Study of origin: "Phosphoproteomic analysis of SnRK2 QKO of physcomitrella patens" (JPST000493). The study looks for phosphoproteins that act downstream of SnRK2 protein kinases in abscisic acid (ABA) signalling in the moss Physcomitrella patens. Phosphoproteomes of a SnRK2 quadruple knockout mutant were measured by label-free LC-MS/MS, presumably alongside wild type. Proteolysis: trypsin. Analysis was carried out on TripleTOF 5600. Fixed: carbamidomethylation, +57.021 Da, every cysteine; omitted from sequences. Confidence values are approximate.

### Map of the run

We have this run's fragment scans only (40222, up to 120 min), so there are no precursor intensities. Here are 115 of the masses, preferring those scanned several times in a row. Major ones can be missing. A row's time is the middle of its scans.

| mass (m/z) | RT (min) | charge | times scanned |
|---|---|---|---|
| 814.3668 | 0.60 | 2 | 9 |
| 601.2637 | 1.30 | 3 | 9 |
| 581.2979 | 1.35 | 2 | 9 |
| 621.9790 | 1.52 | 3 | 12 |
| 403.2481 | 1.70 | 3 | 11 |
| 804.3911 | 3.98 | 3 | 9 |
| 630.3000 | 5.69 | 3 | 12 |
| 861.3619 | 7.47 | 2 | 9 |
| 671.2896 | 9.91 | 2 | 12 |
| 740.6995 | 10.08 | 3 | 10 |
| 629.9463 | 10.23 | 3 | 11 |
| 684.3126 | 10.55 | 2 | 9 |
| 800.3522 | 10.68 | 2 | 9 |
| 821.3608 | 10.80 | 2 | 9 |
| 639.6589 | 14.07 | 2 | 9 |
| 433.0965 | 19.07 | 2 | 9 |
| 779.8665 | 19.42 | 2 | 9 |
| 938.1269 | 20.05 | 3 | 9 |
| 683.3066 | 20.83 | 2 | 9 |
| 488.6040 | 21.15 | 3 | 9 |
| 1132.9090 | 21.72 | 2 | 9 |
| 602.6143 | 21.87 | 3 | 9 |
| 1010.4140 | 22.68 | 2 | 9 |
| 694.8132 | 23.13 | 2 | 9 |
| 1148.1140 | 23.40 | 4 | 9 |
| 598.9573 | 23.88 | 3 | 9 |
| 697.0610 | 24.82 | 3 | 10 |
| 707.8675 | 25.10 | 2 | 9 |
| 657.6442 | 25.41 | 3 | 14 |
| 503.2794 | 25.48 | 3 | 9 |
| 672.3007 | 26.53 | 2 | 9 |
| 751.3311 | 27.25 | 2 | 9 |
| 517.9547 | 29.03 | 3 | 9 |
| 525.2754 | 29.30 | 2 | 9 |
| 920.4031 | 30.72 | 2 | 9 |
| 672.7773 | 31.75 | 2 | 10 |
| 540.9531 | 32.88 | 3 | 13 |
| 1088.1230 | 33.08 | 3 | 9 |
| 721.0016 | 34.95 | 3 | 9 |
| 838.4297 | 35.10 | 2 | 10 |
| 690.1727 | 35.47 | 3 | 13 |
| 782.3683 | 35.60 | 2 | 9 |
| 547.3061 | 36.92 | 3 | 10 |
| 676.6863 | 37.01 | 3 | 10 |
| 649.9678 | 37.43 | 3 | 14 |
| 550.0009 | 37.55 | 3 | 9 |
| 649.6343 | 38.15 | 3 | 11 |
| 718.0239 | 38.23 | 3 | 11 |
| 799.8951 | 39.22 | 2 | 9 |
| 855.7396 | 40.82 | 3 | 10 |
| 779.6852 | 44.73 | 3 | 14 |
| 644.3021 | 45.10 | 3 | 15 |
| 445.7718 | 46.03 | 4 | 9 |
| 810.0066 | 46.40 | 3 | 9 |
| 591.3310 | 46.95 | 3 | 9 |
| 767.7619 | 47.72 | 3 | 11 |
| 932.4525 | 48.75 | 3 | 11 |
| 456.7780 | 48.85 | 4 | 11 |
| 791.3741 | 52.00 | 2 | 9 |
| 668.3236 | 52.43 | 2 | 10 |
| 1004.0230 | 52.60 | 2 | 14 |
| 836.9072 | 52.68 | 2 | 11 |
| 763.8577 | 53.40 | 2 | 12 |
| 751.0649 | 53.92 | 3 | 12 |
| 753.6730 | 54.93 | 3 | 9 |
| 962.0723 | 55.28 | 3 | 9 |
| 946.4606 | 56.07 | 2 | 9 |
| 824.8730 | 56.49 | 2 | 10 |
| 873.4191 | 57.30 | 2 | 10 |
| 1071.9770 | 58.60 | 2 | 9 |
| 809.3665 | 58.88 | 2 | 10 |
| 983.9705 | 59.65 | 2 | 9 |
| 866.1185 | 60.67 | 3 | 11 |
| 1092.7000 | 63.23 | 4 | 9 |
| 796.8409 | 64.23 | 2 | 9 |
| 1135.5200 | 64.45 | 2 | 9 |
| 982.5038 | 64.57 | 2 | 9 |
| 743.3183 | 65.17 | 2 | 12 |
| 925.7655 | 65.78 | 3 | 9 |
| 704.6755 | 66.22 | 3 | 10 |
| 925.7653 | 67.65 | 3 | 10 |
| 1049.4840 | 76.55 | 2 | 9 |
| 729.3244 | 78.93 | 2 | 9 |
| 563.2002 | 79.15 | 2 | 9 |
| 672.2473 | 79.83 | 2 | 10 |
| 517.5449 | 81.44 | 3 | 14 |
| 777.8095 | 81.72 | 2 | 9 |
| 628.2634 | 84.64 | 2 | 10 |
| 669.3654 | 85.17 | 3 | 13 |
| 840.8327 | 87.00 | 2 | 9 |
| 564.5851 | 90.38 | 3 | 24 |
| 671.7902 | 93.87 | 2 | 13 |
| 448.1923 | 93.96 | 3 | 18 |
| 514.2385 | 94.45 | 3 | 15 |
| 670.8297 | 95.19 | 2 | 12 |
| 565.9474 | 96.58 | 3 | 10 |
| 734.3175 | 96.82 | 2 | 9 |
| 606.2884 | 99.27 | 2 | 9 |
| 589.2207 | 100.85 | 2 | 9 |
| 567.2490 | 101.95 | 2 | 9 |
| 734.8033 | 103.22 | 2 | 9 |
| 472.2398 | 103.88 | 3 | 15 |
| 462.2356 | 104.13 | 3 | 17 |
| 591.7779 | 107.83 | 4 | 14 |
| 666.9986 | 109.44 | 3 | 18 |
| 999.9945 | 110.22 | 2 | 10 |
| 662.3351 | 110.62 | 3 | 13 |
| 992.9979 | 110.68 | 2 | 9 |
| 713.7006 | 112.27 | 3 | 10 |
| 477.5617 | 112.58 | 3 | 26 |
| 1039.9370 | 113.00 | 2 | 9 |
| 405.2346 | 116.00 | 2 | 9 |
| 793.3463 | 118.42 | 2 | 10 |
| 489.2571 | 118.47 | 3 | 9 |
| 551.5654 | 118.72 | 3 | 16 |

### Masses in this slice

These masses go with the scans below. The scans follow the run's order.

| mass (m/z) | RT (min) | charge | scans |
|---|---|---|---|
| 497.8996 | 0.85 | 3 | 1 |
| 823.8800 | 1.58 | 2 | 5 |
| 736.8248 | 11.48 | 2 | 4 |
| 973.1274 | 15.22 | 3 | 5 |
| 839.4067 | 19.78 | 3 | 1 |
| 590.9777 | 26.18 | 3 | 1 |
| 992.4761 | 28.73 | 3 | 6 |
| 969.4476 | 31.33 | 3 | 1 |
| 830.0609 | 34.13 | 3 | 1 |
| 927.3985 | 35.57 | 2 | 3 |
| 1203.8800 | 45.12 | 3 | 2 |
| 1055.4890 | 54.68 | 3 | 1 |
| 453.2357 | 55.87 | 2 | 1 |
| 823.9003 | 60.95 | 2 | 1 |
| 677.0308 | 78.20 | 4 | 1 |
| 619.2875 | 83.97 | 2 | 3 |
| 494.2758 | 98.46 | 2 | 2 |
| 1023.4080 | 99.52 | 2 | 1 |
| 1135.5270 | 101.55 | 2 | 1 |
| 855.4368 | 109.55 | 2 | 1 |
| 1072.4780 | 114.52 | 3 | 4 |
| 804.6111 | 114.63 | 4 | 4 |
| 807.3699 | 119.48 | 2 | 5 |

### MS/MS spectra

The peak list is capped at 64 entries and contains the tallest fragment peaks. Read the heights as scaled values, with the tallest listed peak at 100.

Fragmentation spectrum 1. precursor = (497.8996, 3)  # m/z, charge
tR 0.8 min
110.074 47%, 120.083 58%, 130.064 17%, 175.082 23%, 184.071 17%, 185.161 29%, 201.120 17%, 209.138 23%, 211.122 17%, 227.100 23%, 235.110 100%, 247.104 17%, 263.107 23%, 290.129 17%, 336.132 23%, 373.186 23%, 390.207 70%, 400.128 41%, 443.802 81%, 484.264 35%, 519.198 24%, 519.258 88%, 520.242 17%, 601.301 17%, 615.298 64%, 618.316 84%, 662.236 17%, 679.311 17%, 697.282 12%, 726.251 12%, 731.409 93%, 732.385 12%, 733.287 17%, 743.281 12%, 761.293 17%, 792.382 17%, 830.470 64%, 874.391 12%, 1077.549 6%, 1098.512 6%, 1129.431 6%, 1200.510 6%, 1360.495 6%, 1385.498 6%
Annotated peaks:
390.207  y3
519.258  y4
618.316  y5
731.409  y6
830.470  y7
484.264  y8++
615.298  y10++
263.107  b2
662.236  b5
761.293  b6
874.391  b7
373.186  y3-NH3
601.301  y5-NH3
743.281  b6-H2O
235.110  a2
400.128  internal DM(ox)H
110.074  immonium H
120.083  immonium F
Peptide call: DFDM(ox)HVIVETNR
P(correct): 99%

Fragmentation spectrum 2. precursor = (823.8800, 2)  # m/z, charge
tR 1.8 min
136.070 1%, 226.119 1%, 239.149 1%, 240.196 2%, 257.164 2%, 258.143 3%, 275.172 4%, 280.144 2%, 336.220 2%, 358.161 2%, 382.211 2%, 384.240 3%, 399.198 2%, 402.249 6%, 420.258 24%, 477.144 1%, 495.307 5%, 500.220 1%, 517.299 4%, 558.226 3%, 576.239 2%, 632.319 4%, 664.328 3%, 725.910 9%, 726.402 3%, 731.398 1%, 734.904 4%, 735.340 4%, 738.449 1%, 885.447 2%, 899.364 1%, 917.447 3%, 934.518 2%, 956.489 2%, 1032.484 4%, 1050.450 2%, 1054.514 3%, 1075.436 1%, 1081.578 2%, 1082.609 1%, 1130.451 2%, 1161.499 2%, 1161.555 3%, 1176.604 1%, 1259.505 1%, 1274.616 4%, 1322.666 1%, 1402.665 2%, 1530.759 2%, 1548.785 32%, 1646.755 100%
Annotated peaks:
275.172  y2
517.299  y4
632.319  y5
731.398  y6
664.328  b6
735.340  b7
1130.451  b10
1259.505  b11
258.143  y2-NH3
956.489  y9-H3PO4
495.307  b5-H3PO4
917.447  b9-H3PO4
1032.484  b10-H3PO4
1274.616  b12-H3PO4
1402.665  b13-H3PO4
1646.755  precursor
Peptide call: AART(ph)IAAT(ph)VDEIQK
P(correct): 99%

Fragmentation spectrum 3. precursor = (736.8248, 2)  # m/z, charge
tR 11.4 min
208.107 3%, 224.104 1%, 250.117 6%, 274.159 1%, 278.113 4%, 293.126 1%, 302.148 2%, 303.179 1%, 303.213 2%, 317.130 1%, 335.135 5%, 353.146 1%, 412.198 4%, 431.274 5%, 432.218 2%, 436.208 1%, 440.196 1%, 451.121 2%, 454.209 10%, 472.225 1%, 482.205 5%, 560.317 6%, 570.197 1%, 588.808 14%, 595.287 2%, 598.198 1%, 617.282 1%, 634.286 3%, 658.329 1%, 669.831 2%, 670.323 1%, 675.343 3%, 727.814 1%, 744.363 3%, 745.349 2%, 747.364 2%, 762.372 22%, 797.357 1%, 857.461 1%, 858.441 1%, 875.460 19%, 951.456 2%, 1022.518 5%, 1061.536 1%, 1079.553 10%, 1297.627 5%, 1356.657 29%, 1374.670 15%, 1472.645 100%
Annotated peaks:
303.213  y2
431.274  y3
560.317  y4
675.343  y5
762.372  y6
875.460  y7
1022.518  y8
1079.553  y9
588.808  y10++
451.121  b4
598.198  b5
744.363  y6-H2O
745.349  y6-NH3
857.461  y7-H2O
858.441  y7-NH3
1061.536  y9-H2O
353.146  b4-H3PO4
570.197  a5
727.814  precursor-H2O++
1472.645  precursor
302.148  internal PGF
Peptide call: (ac)-SS(ph)PGFLSDEQRK
P(correct): 90%
Other possibilities: (ac)-S(ph)SPGFLSDEQRK, probability 10%
Positional isomers that this scan does not fully resolve.

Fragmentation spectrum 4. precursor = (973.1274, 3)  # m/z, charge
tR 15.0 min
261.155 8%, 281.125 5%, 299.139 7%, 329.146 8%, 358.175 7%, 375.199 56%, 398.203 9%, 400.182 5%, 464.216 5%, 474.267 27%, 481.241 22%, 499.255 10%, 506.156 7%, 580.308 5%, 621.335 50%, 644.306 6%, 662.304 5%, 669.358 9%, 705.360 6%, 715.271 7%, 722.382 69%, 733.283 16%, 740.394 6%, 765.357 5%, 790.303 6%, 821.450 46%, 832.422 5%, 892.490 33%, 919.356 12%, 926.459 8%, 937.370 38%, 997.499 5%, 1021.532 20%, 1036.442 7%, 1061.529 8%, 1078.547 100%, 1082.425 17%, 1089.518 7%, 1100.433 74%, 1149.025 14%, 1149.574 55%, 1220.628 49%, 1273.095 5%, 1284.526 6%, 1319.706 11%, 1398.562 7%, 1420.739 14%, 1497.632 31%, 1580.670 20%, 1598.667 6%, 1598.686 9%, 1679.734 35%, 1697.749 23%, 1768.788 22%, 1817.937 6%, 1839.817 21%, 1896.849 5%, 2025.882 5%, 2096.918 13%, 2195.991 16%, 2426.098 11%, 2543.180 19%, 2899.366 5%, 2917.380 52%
Annotated peaks:
261.155  y2
375.199  y3
474.267  y4
621.335  y5
722.382  y6
821.450  y7
892.490  y8
1021.532  y9
1078.547  y10
1220.628  y12
1319.706  y13
1420.739  y14
1817.937  y18
506.156  b5
733.283  b8
790.303  b9
937.370  b10
1100.433  b11
1284.526  b13
1398.562  b14
1497.632  b15
1598.686  b16
1697.749  b17
1768.788  b18
1839.817  b19
1896.849  b20
2025.882  b21
2096.918  b22
2195.991  b23
2543.180  b26
358.175  y3-NH3
705.360  y6-NH3
1061.529  y10-NH3
715.271  b8-H2O
919.356  b10-H2O
1036.442  b11-CH4SO
1082.425  b11-H2O
1580.670  b16-H2O
1679.734  b17-H2O
2426.098  b25-H2O
2917.380  precursor
329.146  internal AAGE
398.203  internal PSNV
481.241  internal LGFY
499.255  internal PSNVT
Peptide call: M(ox)GADDGGLGFYPSNVTVAAGEAVTFVNNK
P(correct): 99%

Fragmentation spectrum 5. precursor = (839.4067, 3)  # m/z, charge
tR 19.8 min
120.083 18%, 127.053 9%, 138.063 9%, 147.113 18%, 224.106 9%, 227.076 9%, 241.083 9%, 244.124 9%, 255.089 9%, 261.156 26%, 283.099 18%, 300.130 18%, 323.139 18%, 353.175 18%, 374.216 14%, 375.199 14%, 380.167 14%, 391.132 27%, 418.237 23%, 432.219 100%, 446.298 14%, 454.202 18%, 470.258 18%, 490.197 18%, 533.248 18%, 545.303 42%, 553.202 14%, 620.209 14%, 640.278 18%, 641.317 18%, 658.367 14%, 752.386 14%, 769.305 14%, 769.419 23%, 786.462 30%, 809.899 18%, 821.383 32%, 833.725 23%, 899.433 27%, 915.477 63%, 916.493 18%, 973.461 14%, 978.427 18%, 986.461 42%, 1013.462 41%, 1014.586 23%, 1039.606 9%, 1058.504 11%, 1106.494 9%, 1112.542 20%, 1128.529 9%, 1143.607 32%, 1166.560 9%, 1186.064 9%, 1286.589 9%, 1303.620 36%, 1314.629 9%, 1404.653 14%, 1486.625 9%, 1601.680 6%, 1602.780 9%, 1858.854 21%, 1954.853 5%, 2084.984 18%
Annotated peaks:
147.113  y1
261.156  y2
375.199  y3
432.219  y4
545.303  y5
786.462  y7
915.477  y8
1143.607  y10
1303.620  y11
1404.653  y12
752.386  y13++
1058.504  y19++
300.130  b3
899.433  b9
1013.462  b10
1112.542  b11
1858.854  b17
2084.984  b19
769.419  y7-NH3
1286.589  y11-NH3
283.099  b3-NH3
454.202  b5-H2O
640.278  b7-NH3
769.305  b8-NH3
1954.853  b18-NH3
833.725  precursor-NH3+++
470.258  internal VQ(deam)QL
490.197  internal VTCE
Peptide call: GQNTAGQEINVTCEVQ(deam)QLLGNNK
P(correct): 80%
Other possibilities: GQNTAGQEINVTCEVQQ(deam)LLGNNK, probability 20%
Positional isomers that this scan does not fully resolve.

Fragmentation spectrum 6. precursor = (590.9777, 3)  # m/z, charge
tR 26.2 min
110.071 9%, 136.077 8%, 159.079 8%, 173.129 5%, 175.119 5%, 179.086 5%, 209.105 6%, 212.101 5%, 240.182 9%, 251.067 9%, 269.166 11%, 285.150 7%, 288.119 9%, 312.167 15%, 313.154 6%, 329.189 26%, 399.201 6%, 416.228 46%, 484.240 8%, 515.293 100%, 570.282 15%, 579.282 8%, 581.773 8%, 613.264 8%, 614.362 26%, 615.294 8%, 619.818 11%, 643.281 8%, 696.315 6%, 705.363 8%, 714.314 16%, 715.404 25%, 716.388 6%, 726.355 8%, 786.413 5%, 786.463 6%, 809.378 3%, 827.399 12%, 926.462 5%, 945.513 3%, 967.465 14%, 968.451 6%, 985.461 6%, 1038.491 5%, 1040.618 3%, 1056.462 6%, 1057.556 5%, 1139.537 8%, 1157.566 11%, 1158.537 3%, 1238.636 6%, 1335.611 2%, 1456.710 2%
Annotated peaks:
175.119  y1
329.189  y3
416.228  y4
515.293  y5
614.362  y6
715.404  y7
786.463  y8
159.079  b2
288.119  b3
643.281  b6
714.314  b7
827.399  b8
985.461  b10
1157.566  b12
579.282  b12++
312.167  y3-NH3
399.201  y4-NH3
696.315  b7-H2O
809.378  b8-H2O
967.465  b10-H2O
484.240  b10-H2O++
1038.491  b11-H2O
1139.537  b12-H2O
570.282  b12-H2O++
1238.636  b13-H2O
619.818  b13-H2O++
209.105  internal AH
110.071  immonium H
Peptide call: TGEFAHAIGTATVVSPGR
P(correct): 99%

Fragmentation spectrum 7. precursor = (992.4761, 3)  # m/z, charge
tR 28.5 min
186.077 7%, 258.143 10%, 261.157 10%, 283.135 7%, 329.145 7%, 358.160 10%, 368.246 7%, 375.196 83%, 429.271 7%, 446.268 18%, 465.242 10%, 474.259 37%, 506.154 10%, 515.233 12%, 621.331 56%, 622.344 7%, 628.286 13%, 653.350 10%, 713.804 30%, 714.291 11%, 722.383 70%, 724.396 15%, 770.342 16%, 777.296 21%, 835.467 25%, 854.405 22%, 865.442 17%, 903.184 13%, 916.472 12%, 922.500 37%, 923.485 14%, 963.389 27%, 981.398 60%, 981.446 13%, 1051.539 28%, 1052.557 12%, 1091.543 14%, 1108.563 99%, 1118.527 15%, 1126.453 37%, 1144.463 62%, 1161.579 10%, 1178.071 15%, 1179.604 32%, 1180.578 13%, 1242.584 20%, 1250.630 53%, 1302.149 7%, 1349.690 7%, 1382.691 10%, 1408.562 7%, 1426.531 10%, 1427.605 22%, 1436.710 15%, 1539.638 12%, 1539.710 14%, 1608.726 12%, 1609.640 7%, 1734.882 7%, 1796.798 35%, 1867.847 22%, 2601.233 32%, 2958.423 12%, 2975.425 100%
Annotated peaks:
261.157  y2
375.196  y3
474.259  y4
621.331  y5
722.383  y6
835.467  y7
922.500  y8
1051.539  y9
1108.563  y10
1179.604  y11
1250.630  y12
1349.690  y13
1436.710  y14
1734.882  y17
916.472  y18++
506.154  b5
777.296  b8
981.398  b10
1144.463  b11
1796.798  b18
1867.847  b19
2601.233  b26
1091.543  y10-NH3
1161.579  y11-H2O
963.389  b10-H2O
1126.453  b11-H2O
1408.562  b14-H2O
1608.726  b16-H2O
258.143  internal SVA
329.145  internal AAGE
Peptide call: M(ox)GADDGTLGFYPNAISVAAGESITFVNNK
P(correct): 99%

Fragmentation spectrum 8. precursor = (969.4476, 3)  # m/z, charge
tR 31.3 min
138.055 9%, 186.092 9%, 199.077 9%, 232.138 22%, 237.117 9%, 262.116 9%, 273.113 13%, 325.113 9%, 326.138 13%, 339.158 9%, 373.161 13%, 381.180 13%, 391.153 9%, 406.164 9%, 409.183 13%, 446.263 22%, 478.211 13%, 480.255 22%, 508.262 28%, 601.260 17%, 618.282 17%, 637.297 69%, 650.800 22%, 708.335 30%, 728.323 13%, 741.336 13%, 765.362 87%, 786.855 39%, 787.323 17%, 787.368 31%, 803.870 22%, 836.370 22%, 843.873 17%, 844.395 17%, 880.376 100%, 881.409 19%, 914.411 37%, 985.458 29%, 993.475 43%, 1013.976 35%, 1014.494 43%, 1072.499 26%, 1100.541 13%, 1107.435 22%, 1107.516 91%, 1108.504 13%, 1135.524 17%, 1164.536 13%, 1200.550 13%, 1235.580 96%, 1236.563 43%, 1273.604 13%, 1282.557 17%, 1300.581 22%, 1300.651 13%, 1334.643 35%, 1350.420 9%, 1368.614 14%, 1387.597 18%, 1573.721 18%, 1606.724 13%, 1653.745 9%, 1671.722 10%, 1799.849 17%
Annotated peaks:
232.138  y2
637.297  y5
708.335  y6
765.362  y7
880.376  y8
993.475  y9
1107.516  y10
1235.580  y11
618.282  y11++
1334.643  y12
1606.724  y15
803.870  y15++
262.116  b3
409.183  b4
508.262  b5
914.411  b9
985.458  b10
1300.581  b13
1387.597  b14
1799.849  b18
844.395  y16-H2O++
1282.557  b13-H2O
1653.745  b17-H2O
406.164  internal EFE
Peptide call: GFGFVTM(ox)SAASEVSNAVQNLDGAEFEGR
P(correct): 99%

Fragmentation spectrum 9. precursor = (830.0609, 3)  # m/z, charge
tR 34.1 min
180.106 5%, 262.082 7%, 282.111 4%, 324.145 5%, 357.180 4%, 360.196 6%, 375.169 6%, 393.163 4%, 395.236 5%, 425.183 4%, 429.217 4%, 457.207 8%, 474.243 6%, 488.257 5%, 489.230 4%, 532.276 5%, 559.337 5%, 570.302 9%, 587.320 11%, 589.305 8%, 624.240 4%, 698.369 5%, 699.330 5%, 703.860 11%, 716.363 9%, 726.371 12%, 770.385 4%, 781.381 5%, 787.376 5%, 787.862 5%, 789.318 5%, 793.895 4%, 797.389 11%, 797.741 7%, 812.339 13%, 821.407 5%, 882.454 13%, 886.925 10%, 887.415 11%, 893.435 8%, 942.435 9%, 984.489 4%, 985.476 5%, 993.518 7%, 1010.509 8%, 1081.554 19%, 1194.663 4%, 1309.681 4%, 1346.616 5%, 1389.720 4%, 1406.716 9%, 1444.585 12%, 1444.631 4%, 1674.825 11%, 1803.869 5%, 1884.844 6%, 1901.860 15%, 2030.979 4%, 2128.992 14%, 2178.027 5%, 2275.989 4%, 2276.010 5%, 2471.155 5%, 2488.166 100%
Annotated peaks:
395.236  y3
589.305  y5
726.371  y6
882.454  y8
1010.509  y9
1081.554  y10
1309.681  y12
1406.716  y13
703.860  y13++
787.376  y14++
886.925  y16++
1901.860  y17
2128.992  y19
2276.010  y20
360.196  b3
474.243  b4
587.320  b5
716.363  b6
532.276  y10-H2O++
1674.825  y16-H3PO4
1803.869  y17-H3PO4
1884.844  y17-NH3
942.435  y17-H2O++
2030.979  y19-H3PO4
2178.027  y20-H3PO4
457.207  b4-NH3
570.302  b5-NH3
699.330  b6-NH3
770.385  b7-NH3
984.489  b9-H3PO4
797.389  precursor-H3PO4+++
2488.166  precursor
357.180  internal NLE
375.169  internal LM(ox)N
488.257  internal LM(ox)NL
Peptide call: VLM(ox)NLEAQS(ph)PDIAQGVHGHFTK
P(correct): 99%

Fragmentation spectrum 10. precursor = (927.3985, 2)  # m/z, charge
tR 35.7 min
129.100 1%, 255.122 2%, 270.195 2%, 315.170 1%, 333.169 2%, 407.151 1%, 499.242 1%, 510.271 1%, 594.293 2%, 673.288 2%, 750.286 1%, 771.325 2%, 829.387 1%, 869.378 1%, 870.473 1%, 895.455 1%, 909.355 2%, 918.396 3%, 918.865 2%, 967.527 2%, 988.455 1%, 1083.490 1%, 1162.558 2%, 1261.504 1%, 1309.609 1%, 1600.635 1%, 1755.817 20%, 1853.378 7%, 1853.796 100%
Annotated peaks:
594.293  y5
1083.490  y9
270.195  b2
771.325  b6
315.170  y3-H2O
510.271  b5-H3PO4
1309.609  b11-H3PO4
918.396  precursor-H2O++
1853.796  precursor
Peptide call: RLS(ph)NGYLCSEFNEGK
P(correct): 85%
Other possibilities: something unlisted, probability 15%

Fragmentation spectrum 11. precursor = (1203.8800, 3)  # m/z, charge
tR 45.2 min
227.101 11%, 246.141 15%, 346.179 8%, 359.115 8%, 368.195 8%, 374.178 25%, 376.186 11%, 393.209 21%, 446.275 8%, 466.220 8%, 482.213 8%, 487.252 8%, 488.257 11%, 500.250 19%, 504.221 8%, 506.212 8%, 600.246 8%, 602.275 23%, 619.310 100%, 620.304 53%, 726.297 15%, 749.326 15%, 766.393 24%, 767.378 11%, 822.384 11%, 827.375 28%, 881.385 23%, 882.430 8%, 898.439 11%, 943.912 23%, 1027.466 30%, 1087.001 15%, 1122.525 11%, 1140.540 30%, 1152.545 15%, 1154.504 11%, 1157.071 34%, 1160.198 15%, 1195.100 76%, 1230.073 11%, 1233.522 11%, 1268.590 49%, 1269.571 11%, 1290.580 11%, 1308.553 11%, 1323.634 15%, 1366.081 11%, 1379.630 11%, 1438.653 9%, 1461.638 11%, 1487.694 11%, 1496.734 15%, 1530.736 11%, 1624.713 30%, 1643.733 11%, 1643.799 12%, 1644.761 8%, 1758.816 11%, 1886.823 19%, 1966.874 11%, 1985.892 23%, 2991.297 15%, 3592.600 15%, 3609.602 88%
Annotated peaks:
246.141  y2
393.209  y3
619.310  y5
1152.545  y10
1323.634  y12
1438.653  y13
1624.713  y15
1966.874  y18
500.250  b5
827.375  b8
898.439  b9
1027.466  b10
1140.540  b11
1268.590  b12
1643.733  b15
1886.823  b17
1985.892  b18
2991.297  b28
376.186  y3-NH3
602.275  y5-NH3
368.195  b4-H2O
881.385  b9-NH3
1122.525  b11-H2O
3609.602  precursor
227.101  internal PE
359.115  internal DADG
487.252  internal PEFL
Peptide call: SLGQNPTEAELQDM(ox)INEVDADGNGTIDFPEFLN
P(correct): 90%

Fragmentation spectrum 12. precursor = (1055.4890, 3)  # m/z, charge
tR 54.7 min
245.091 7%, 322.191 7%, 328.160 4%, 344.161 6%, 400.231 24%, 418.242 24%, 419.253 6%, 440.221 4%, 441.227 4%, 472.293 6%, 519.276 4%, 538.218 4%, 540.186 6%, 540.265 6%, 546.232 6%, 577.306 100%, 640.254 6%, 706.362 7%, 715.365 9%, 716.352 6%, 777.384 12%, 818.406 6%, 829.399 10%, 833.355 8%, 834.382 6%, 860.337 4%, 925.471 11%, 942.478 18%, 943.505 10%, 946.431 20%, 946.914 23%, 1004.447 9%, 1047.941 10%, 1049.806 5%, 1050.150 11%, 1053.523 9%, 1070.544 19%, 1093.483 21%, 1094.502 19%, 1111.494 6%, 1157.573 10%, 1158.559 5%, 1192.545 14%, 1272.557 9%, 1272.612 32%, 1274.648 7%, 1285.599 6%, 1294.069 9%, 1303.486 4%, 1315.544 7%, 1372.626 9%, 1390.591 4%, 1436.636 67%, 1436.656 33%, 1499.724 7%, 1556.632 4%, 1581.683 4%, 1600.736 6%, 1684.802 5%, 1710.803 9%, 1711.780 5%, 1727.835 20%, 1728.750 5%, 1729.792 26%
Annotated peaks:
322.191  y2
577.306  y5
706.362  y6
777.384  y7
1093.483  y10
1192.545  y11
1436.656  y13
946.431  y17++
1111.494  y20++
715.365  b7
829.399  b8
942.478  b9
1070.544  b10
1157.573  b11
1272.612  b12
1727.835  b16
925.471  b9-NH3
1053.523  b10-NH3
1710.803  b16-NH3
Peptide call: GLLTSDQNLQSDPETQPM(ox)VSDNAEPGTFR with an M+1 precursor
P(correct): 90%

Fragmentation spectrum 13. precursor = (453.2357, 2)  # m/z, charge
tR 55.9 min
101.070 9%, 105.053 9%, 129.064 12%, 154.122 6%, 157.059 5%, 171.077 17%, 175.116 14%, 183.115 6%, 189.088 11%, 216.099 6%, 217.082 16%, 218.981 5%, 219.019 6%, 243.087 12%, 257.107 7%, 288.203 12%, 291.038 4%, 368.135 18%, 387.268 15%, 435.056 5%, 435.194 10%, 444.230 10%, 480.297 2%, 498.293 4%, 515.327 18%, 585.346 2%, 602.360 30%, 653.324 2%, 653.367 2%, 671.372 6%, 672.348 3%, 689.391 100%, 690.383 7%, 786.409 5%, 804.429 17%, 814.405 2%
Annotated peaks:
175.116  y1
288.203  y2
387.268  y3
515.327  y4
602.360  y5
689.391  y6
804.429  y7
217.082  b2
671.372  y6-H2O
786.409  y7-H2O
189.088  a2
444.230  precursor-H2O++
216.099  internal SQ
101.070  immonium Q
Peptide call: TDSSQVLR
P(correct): 99%

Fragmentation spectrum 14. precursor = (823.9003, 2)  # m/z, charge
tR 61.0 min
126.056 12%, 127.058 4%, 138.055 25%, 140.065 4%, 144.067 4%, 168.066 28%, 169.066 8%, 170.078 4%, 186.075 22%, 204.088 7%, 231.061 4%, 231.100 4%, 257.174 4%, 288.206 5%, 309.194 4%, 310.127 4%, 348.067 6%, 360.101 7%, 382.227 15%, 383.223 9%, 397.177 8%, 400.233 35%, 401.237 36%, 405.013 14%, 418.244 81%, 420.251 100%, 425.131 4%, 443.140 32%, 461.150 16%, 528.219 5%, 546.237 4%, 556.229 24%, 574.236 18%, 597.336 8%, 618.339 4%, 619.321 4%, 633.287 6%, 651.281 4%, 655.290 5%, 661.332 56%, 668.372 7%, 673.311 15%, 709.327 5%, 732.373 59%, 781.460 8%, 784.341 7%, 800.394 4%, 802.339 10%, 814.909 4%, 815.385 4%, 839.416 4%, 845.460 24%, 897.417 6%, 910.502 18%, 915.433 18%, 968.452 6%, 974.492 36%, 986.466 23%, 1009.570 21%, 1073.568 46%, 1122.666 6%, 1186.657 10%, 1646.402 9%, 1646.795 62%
Annotated peaks:
288.206  y2
661.332  y5
732.373  y6
845.460  y7
974.492  y8
1073.568  y9
1186.657  y10
231.061  b2
360.101  b3
461.150  b4
574.236  b5
673.311  b6
802.339  b7
915.433  b8
986.466  b9
597.336  y5-CH4SO
668.372  y6-CH4SO
781.460  y7-CH4SO
910.502  y8-CH4SO
1009.570  y9-CH4SO
443.140  b4-H2O
556.229  b5-H2O
655.290  b6-H2O
784.341  b7-H2O
897.417  b8-H2O
968.452  b9-H2O
546.237  a5
814.909  precursor-H2O++
815.385  precursor-NH3++
1646.795  precursor
Peptide call: DDETIVEIAPM(ox)EIR
P(correct): 99%

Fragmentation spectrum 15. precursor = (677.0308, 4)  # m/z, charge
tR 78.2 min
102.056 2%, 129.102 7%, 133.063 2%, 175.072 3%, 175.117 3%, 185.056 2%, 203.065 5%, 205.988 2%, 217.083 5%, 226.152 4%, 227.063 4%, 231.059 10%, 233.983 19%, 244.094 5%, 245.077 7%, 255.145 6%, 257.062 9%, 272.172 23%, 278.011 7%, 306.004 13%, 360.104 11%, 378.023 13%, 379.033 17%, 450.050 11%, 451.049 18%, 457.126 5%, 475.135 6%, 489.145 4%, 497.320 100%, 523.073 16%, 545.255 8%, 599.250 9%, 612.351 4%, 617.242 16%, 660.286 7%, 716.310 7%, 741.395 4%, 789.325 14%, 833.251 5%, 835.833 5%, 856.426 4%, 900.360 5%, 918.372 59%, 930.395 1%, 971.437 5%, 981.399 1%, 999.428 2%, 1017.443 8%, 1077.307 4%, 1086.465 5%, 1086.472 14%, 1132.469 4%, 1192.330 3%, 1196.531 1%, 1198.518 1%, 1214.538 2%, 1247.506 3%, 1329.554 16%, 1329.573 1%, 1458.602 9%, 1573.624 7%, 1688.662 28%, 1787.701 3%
Annotated peaks:
175.117  y1
272.172  y2
497.320  y4
612.351  y5
741.395  y6
856.426  y7
971.437  y8
1086.472  y9
1214.538  y10
1329.554  y11
1458.602  y12
1573.624  y13
1688.662  y14
1787.701  y15
203.065  b2
545.255  b5
660.286  b6
789.325  b7
918.372  b8
1017.443  b9
1132.469  b10
1247.506  b11
255.145  y2-NH3
1196.531  y10-H2O
599.250  y10-NH3++
835.833  y14-H2O++
185.056  b2-H2O
900.360  b8-H2O
999.428  b9-H2O
175.072  a2
217.083  internal DE-CO
244.094  internal DQ
245.077  internal DE
360.104  internal DDE
475.135  internal DDED
489.145  internal DDEE
102.056  immonium E
Peptide call: DSVKDDEEVDDEDQDDDEDPKPR
P(correct): 90%

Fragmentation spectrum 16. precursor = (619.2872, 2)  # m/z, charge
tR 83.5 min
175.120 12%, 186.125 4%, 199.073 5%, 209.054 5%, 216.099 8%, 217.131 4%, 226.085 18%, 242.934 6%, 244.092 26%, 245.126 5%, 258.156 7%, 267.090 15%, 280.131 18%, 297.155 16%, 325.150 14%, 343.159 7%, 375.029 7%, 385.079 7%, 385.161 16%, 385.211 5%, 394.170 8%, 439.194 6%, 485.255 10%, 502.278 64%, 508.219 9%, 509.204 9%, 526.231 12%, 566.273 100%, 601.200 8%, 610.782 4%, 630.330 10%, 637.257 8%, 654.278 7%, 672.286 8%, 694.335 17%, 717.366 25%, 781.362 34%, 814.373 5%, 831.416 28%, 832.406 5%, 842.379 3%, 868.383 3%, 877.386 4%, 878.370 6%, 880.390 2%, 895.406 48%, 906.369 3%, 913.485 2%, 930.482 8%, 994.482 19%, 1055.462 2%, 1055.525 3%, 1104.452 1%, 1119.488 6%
Annotated peaks:
175.120  y1
566.273  y4
694.335  y5
781.362  y6
895.406  y7
994.482  y8
244.092  b2
343.159  b3
672.286  b6
258.156  y2-CH4SO
502.278  y4-CH4SO
630.330  y5-CH4SO
717.366  y6-CH4SO
877.386  y7-H2O
878.370  y7-NH3
930.482  y8-CH4SO
226.085  b2-H2O
325.150  b3-H2O
439.194  b4-H2O
526.231  b5-H2O
654.278  b6-H2O
216.099  a2
217.131  internal PF-CO
245.126  internal PF
Peptide call: ENVNSQPFM(ox)R
P(correct): 98%

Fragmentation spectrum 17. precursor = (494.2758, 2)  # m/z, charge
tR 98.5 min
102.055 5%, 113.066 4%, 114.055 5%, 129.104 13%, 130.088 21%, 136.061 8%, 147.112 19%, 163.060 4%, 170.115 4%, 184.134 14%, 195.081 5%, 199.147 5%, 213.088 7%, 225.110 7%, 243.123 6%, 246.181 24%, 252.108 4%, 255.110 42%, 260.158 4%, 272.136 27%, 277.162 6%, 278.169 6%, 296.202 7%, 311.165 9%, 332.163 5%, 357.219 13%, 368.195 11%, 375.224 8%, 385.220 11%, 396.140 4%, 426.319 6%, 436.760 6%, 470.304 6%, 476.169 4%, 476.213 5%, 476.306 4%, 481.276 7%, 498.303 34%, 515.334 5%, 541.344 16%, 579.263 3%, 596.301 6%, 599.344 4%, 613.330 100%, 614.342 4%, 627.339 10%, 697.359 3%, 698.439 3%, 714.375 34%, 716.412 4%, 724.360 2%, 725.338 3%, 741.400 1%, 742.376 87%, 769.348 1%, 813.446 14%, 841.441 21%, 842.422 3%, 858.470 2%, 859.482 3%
Annotated peaks:
147.112  y1
246.181  y2
375.224  y3
716.412  y6
436.760  y7++
272.136  b2
385.220  b3
498.303  b4
613.330  b5
742.376  b6
841.441  b7
130.088  y1-NH3
255.110  b2-NH3
368.195  b3-NH3
481.276  b4-NH3
596.301  b5-NH3
724.360  b6-H2O
714.375  a6
813.446  a7
102.055  immonium E
Peptide call: DRILDEVK
P(correct): 99%

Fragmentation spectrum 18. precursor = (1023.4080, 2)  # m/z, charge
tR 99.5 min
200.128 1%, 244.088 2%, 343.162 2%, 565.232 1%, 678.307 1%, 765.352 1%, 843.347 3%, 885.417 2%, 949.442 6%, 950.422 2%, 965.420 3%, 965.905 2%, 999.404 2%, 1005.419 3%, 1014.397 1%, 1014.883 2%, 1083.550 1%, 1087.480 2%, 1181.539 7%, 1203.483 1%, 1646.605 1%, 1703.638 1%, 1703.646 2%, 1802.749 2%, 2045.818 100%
Annotated peaks:
565.232  y4
765.352  y6
949.442  y8
1203.483  y10
1646.605  y14
1703.646  y15
1802.749  y16
244.088  b2
343.162  b3
843.347  b8
999.404  b10-H3PO4
1014.397  precursor-H2O++
1014.883  precursor-NH3++
2045.818  precursor
Peptide call: NEVGGEQESS(ph)PSSLM(ox)NER
P(correct): 70%
Other possibilities: NEVGGEQES(ph)SPSSLM(ox)NER, probability 20%
Positional isomers that this scan does not fully resolve.

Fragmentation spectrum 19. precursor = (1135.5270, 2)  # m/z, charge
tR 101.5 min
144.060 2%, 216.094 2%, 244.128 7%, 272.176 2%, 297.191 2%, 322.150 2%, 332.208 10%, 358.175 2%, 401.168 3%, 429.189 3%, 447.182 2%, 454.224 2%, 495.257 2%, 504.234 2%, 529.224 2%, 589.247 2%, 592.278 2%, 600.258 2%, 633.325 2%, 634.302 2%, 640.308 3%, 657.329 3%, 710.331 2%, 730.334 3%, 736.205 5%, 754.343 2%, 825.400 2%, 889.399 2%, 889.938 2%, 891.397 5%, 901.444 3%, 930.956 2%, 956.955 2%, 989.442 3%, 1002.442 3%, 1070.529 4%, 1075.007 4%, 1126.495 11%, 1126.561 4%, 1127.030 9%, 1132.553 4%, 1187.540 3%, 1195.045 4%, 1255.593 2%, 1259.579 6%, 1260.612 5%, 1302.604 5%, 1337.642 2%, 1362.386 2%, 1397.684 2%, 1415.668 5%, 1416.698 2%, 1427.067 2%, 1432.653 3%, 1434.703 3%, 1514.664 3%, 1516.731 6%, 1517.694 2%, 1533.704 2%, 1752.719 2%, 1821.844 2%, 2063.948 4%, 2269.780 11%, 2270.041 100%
Annotated peaks:
754.343  y8
1514.664  y14
447.182  b4
657.329  b6
1302.604  b11
1415.668  b12
1516.731  b13
2063.948  b19
429.189  b4-H2O
1397.684  b12-H2O
1127.030  precursor-NH3++
2270.041  precursor
Peptide call: ELGM(ox)PIVMHDYLTGGFTANTS
P(correct): 85%
Other possibilities: something unlisted, probability 15%

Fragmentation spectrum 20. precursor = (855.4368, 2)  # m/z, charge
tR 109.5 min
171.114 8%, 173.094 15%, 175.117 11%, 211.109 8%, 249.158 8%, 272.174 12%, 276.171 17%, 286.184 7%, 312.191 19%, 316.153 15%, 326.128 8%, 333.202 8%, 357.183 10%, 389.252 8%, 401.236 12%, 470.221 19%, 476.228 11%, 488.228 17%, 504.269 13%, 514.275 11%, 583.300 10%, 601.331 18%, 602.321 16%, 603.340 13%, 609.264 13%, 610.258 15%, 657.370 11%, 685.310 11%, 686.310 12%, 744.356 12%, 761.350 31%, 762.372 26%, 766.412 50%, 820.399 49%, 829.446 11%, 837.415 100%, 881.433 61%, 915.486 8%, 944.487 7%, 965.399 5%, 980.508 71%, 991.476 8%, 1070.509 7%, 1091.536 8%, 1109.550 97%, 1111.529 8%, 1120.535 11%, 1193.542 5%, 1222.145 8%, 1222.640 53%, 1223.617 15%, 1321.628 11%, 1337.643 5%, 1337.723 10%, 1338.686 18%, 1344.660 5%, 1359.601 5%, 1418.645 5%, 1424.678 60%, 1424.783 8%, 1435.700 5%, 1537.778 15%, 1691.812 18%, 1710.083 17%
Annotated peaks:
175.117  y1
276.171  y2
389.252  y3
504.269  y4
603.340  y5
766.412  y6
881.433  y7
980.508  y8
1109.550  y9
1222.640  y10
1337.643  y11
1424.678  y12
1537.778  y13
173.094  b2
488.228  b5
829.446  b8
1321.628  b12
1091.536  y9-H2O
470.221  b5-H2O
583.300  b6-H2O
316.153  internal ISD
Peptide call: TAISDIEVDYVDITR
P(correct): 99%

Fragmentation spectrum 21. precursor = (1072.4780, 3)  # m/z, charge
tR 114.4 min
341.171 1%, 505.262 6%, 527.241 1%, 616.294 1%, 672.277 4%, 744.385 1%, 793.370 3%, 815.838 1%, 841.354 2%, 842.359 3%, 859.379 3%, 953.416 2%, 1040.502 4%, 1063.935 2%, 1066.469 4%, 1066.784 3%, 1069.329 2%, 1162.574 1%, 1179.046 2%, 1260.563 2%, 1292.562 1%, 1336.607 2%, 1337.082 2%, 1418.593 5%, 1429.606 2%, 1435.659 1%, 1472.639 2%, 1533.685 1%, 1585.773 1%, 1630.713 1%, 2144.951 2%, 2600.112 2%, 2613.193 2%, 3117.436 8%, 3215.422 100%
Annotated peaks:
505.262  y5
842.359  y8
1418.593  y14
1630.713  y16
815.838  y16++
1179.046  y22++
2600.112  y25
1472.639  y29++
616.294  b7
859.379  b10
793.370  b16++
744.385  y8-H3PO4
953.416  y9-H2O
1162.574  y12-H3PO4
672.277  y13-H2O++
1435.659  y15-H3PO4
527.241  b6-H2O
841.354  b10-H2O
2613.193  b27-H3PO4
1066.469  precursor-H2O+++
1066.784  precursor-NH3+++
3215.422  precursor
Peptide call: ASISGEAGGEPHLHQNPDGTTSTEGIS(ph)PSSSK
P(correct): 85%
Other possibilities: something unlisted, probability 15%

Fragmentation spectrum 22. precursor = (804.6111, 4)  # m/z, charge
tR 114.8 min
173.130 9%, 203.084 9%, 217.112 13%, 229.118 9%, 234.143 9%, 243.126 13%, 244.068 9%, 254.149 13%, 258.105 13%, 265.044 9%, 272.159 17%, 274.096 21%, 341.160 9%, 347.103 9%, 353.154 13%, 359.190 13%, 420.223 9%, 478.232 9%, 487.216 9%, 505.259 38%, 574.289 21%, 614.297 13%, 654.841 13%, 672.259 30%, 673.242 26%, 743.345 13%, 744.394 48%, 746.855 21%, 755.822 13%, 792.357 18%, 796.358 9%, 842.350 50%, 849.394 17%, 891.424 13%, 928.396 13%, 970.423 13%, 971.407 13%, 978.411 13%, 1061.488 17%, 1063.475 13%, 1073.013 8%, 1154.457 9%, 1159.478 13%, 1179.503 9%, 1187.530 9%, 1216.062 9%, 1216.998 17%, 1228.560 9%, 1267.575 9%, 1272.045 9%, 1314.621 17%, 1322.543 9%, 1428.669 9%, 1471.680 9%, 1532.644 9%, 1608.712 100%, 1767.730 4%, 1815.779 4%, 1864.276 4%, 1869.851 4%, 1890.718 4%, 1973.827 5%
Annotated peaks:
234.143  y2
505.259  y5
672.259  y6
842.350  y8
971.407  y9
1159.478  y11
1272.045  y24++
272.159  b3
359.190  b4
1471.680  b15
1187.530  b24++
744.394  y8-H3PO4
254.149  b3-H2O
1063.475  b22-H2O++
258.105  internal GEA
Peptide call: ASISGEAGGEPHLHQNPDGTTSTEGIS(ph)PSSSK
P(correct): 90%

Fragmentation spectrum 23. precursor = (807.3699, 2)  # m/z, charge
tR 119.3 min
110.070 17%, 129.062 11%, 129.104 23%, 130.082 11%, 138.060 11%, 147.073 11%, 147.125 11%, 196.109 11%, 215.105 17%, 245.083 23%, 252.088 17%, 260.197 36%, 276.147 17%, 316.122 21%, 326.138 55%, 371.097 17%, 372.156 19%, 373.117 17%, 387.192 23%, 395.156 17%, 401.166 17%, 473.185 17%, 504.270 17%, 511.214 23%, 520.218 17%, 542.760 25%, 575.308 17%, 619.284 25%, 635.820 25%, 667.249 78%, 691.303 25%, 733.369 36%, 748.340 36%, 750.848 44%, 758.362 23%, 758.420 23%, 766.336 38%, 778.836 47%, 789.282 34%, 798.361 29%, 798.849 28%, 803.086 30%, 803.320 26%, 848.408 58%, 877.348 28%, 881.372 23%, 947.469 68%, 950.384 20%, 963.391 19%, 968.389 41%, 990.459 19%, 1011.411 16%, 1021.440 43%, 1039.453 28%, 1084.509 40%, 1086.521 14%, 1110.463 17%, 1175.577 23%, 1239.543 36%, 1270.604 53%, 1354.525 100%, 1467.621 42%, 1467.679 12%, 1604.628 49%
Annotated peaks:
260.197  y2
504.270  y4
575.308  y5
733.369  y7
848.408  y8
947.469  y9
1084.509  y10
542.760  y10++
1270.604  y12
750.848  y14++
215.105  b2
401.166  b4
766.336  b7
881.372  b8
968.389  b9
520.218  b10++
1110.463  b11
1354.525  b13
1467.621  b14
129.104  y1-H2O
691.303  y13-H2O++
326.138  b3-H2O
748.340  b7-H2O
950.384  b9-H2O
1021.440  b10-H2O
511.214  b10-H2O++
798.361  precursor-H2O++
798.849  precursor-NH3++
110.070  immonium H
Peptide call: (ac)-ATEGEHVDSAAEDLK
P(correct): 99%

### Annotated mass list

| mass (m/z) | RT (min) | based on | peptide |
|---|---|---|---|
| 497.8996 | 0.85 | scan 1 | DFDM(ox)HVIVETNR |
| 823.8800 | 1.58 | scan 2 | AART(ph)IAAT(ph)VDEIQK |
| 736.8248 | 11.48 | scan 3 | (ac)-SS(ph)PGFLSDEQRK (site uncertain) |
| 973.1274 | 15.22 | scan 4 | M(ox)GADDGGLGFYPSNVTVAAGEAVTFVNNK |
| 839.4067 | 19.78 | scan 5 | GQNTAGQEINVTCEVQ(deam)QLLGNNK (site uncertain) |
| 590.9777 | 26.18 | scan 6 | TGEFAHAIGTATVVSPGR |
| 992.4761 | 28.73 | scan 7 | M(ox)GADDGTLGFYPNAISVAAGESITFVNNK |
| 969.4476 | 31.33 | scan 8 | GFGFVTM(ox)SAASEVSNAVQNLDGAEFEGR |
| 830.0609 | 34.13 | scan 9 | VLM(ox)NLEAQS(ph)PDIAQGVHGHFTK |
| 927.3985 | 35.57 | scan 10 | RLS(ph)NGYLCSEFNEGK |
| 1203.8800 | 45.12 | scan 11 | SLGQNPTEAELQDM(ox)INEVDADGNGTIDFPEFLN |
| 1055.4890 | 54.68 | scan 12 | GLLTSDQNLQSDPETQPM(ox)VSDNAEPGTFR with an M+1 precursor |
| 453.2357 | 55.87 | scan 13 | TDSSQVLR |
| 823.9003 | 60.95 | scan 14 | DDETIVEIAPM(ox)EIR |
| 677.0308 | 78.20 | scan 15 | DSVKDDEEVDDEDQDDDEDPKPR |
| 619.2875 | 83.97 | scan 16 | ENVNSQPFM(ox)R |
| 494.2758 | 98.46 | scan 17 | DRILDEVK |
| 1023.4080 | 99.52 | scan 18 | NEVGGEQESS(ph)PSSLM(ox)NER (site uncertain) |
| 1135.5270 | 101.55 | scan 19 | ELGM(ox)PIVMHDYLTGGFTANTS |
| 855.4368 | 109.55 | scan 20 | TAISDIEVDYVDITR |
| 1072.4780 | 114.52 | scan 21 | ASISGEAGGEPHLHQNPDGTTSTEGIS(ph)PSSSK |
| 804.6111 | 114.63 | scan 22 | ASISGEAGGEPHLHQNPDGTTSTEGIS(ph)PSSSK |
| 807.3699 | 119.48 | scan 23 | (ac)-ATEGEHVDSAAEDLK |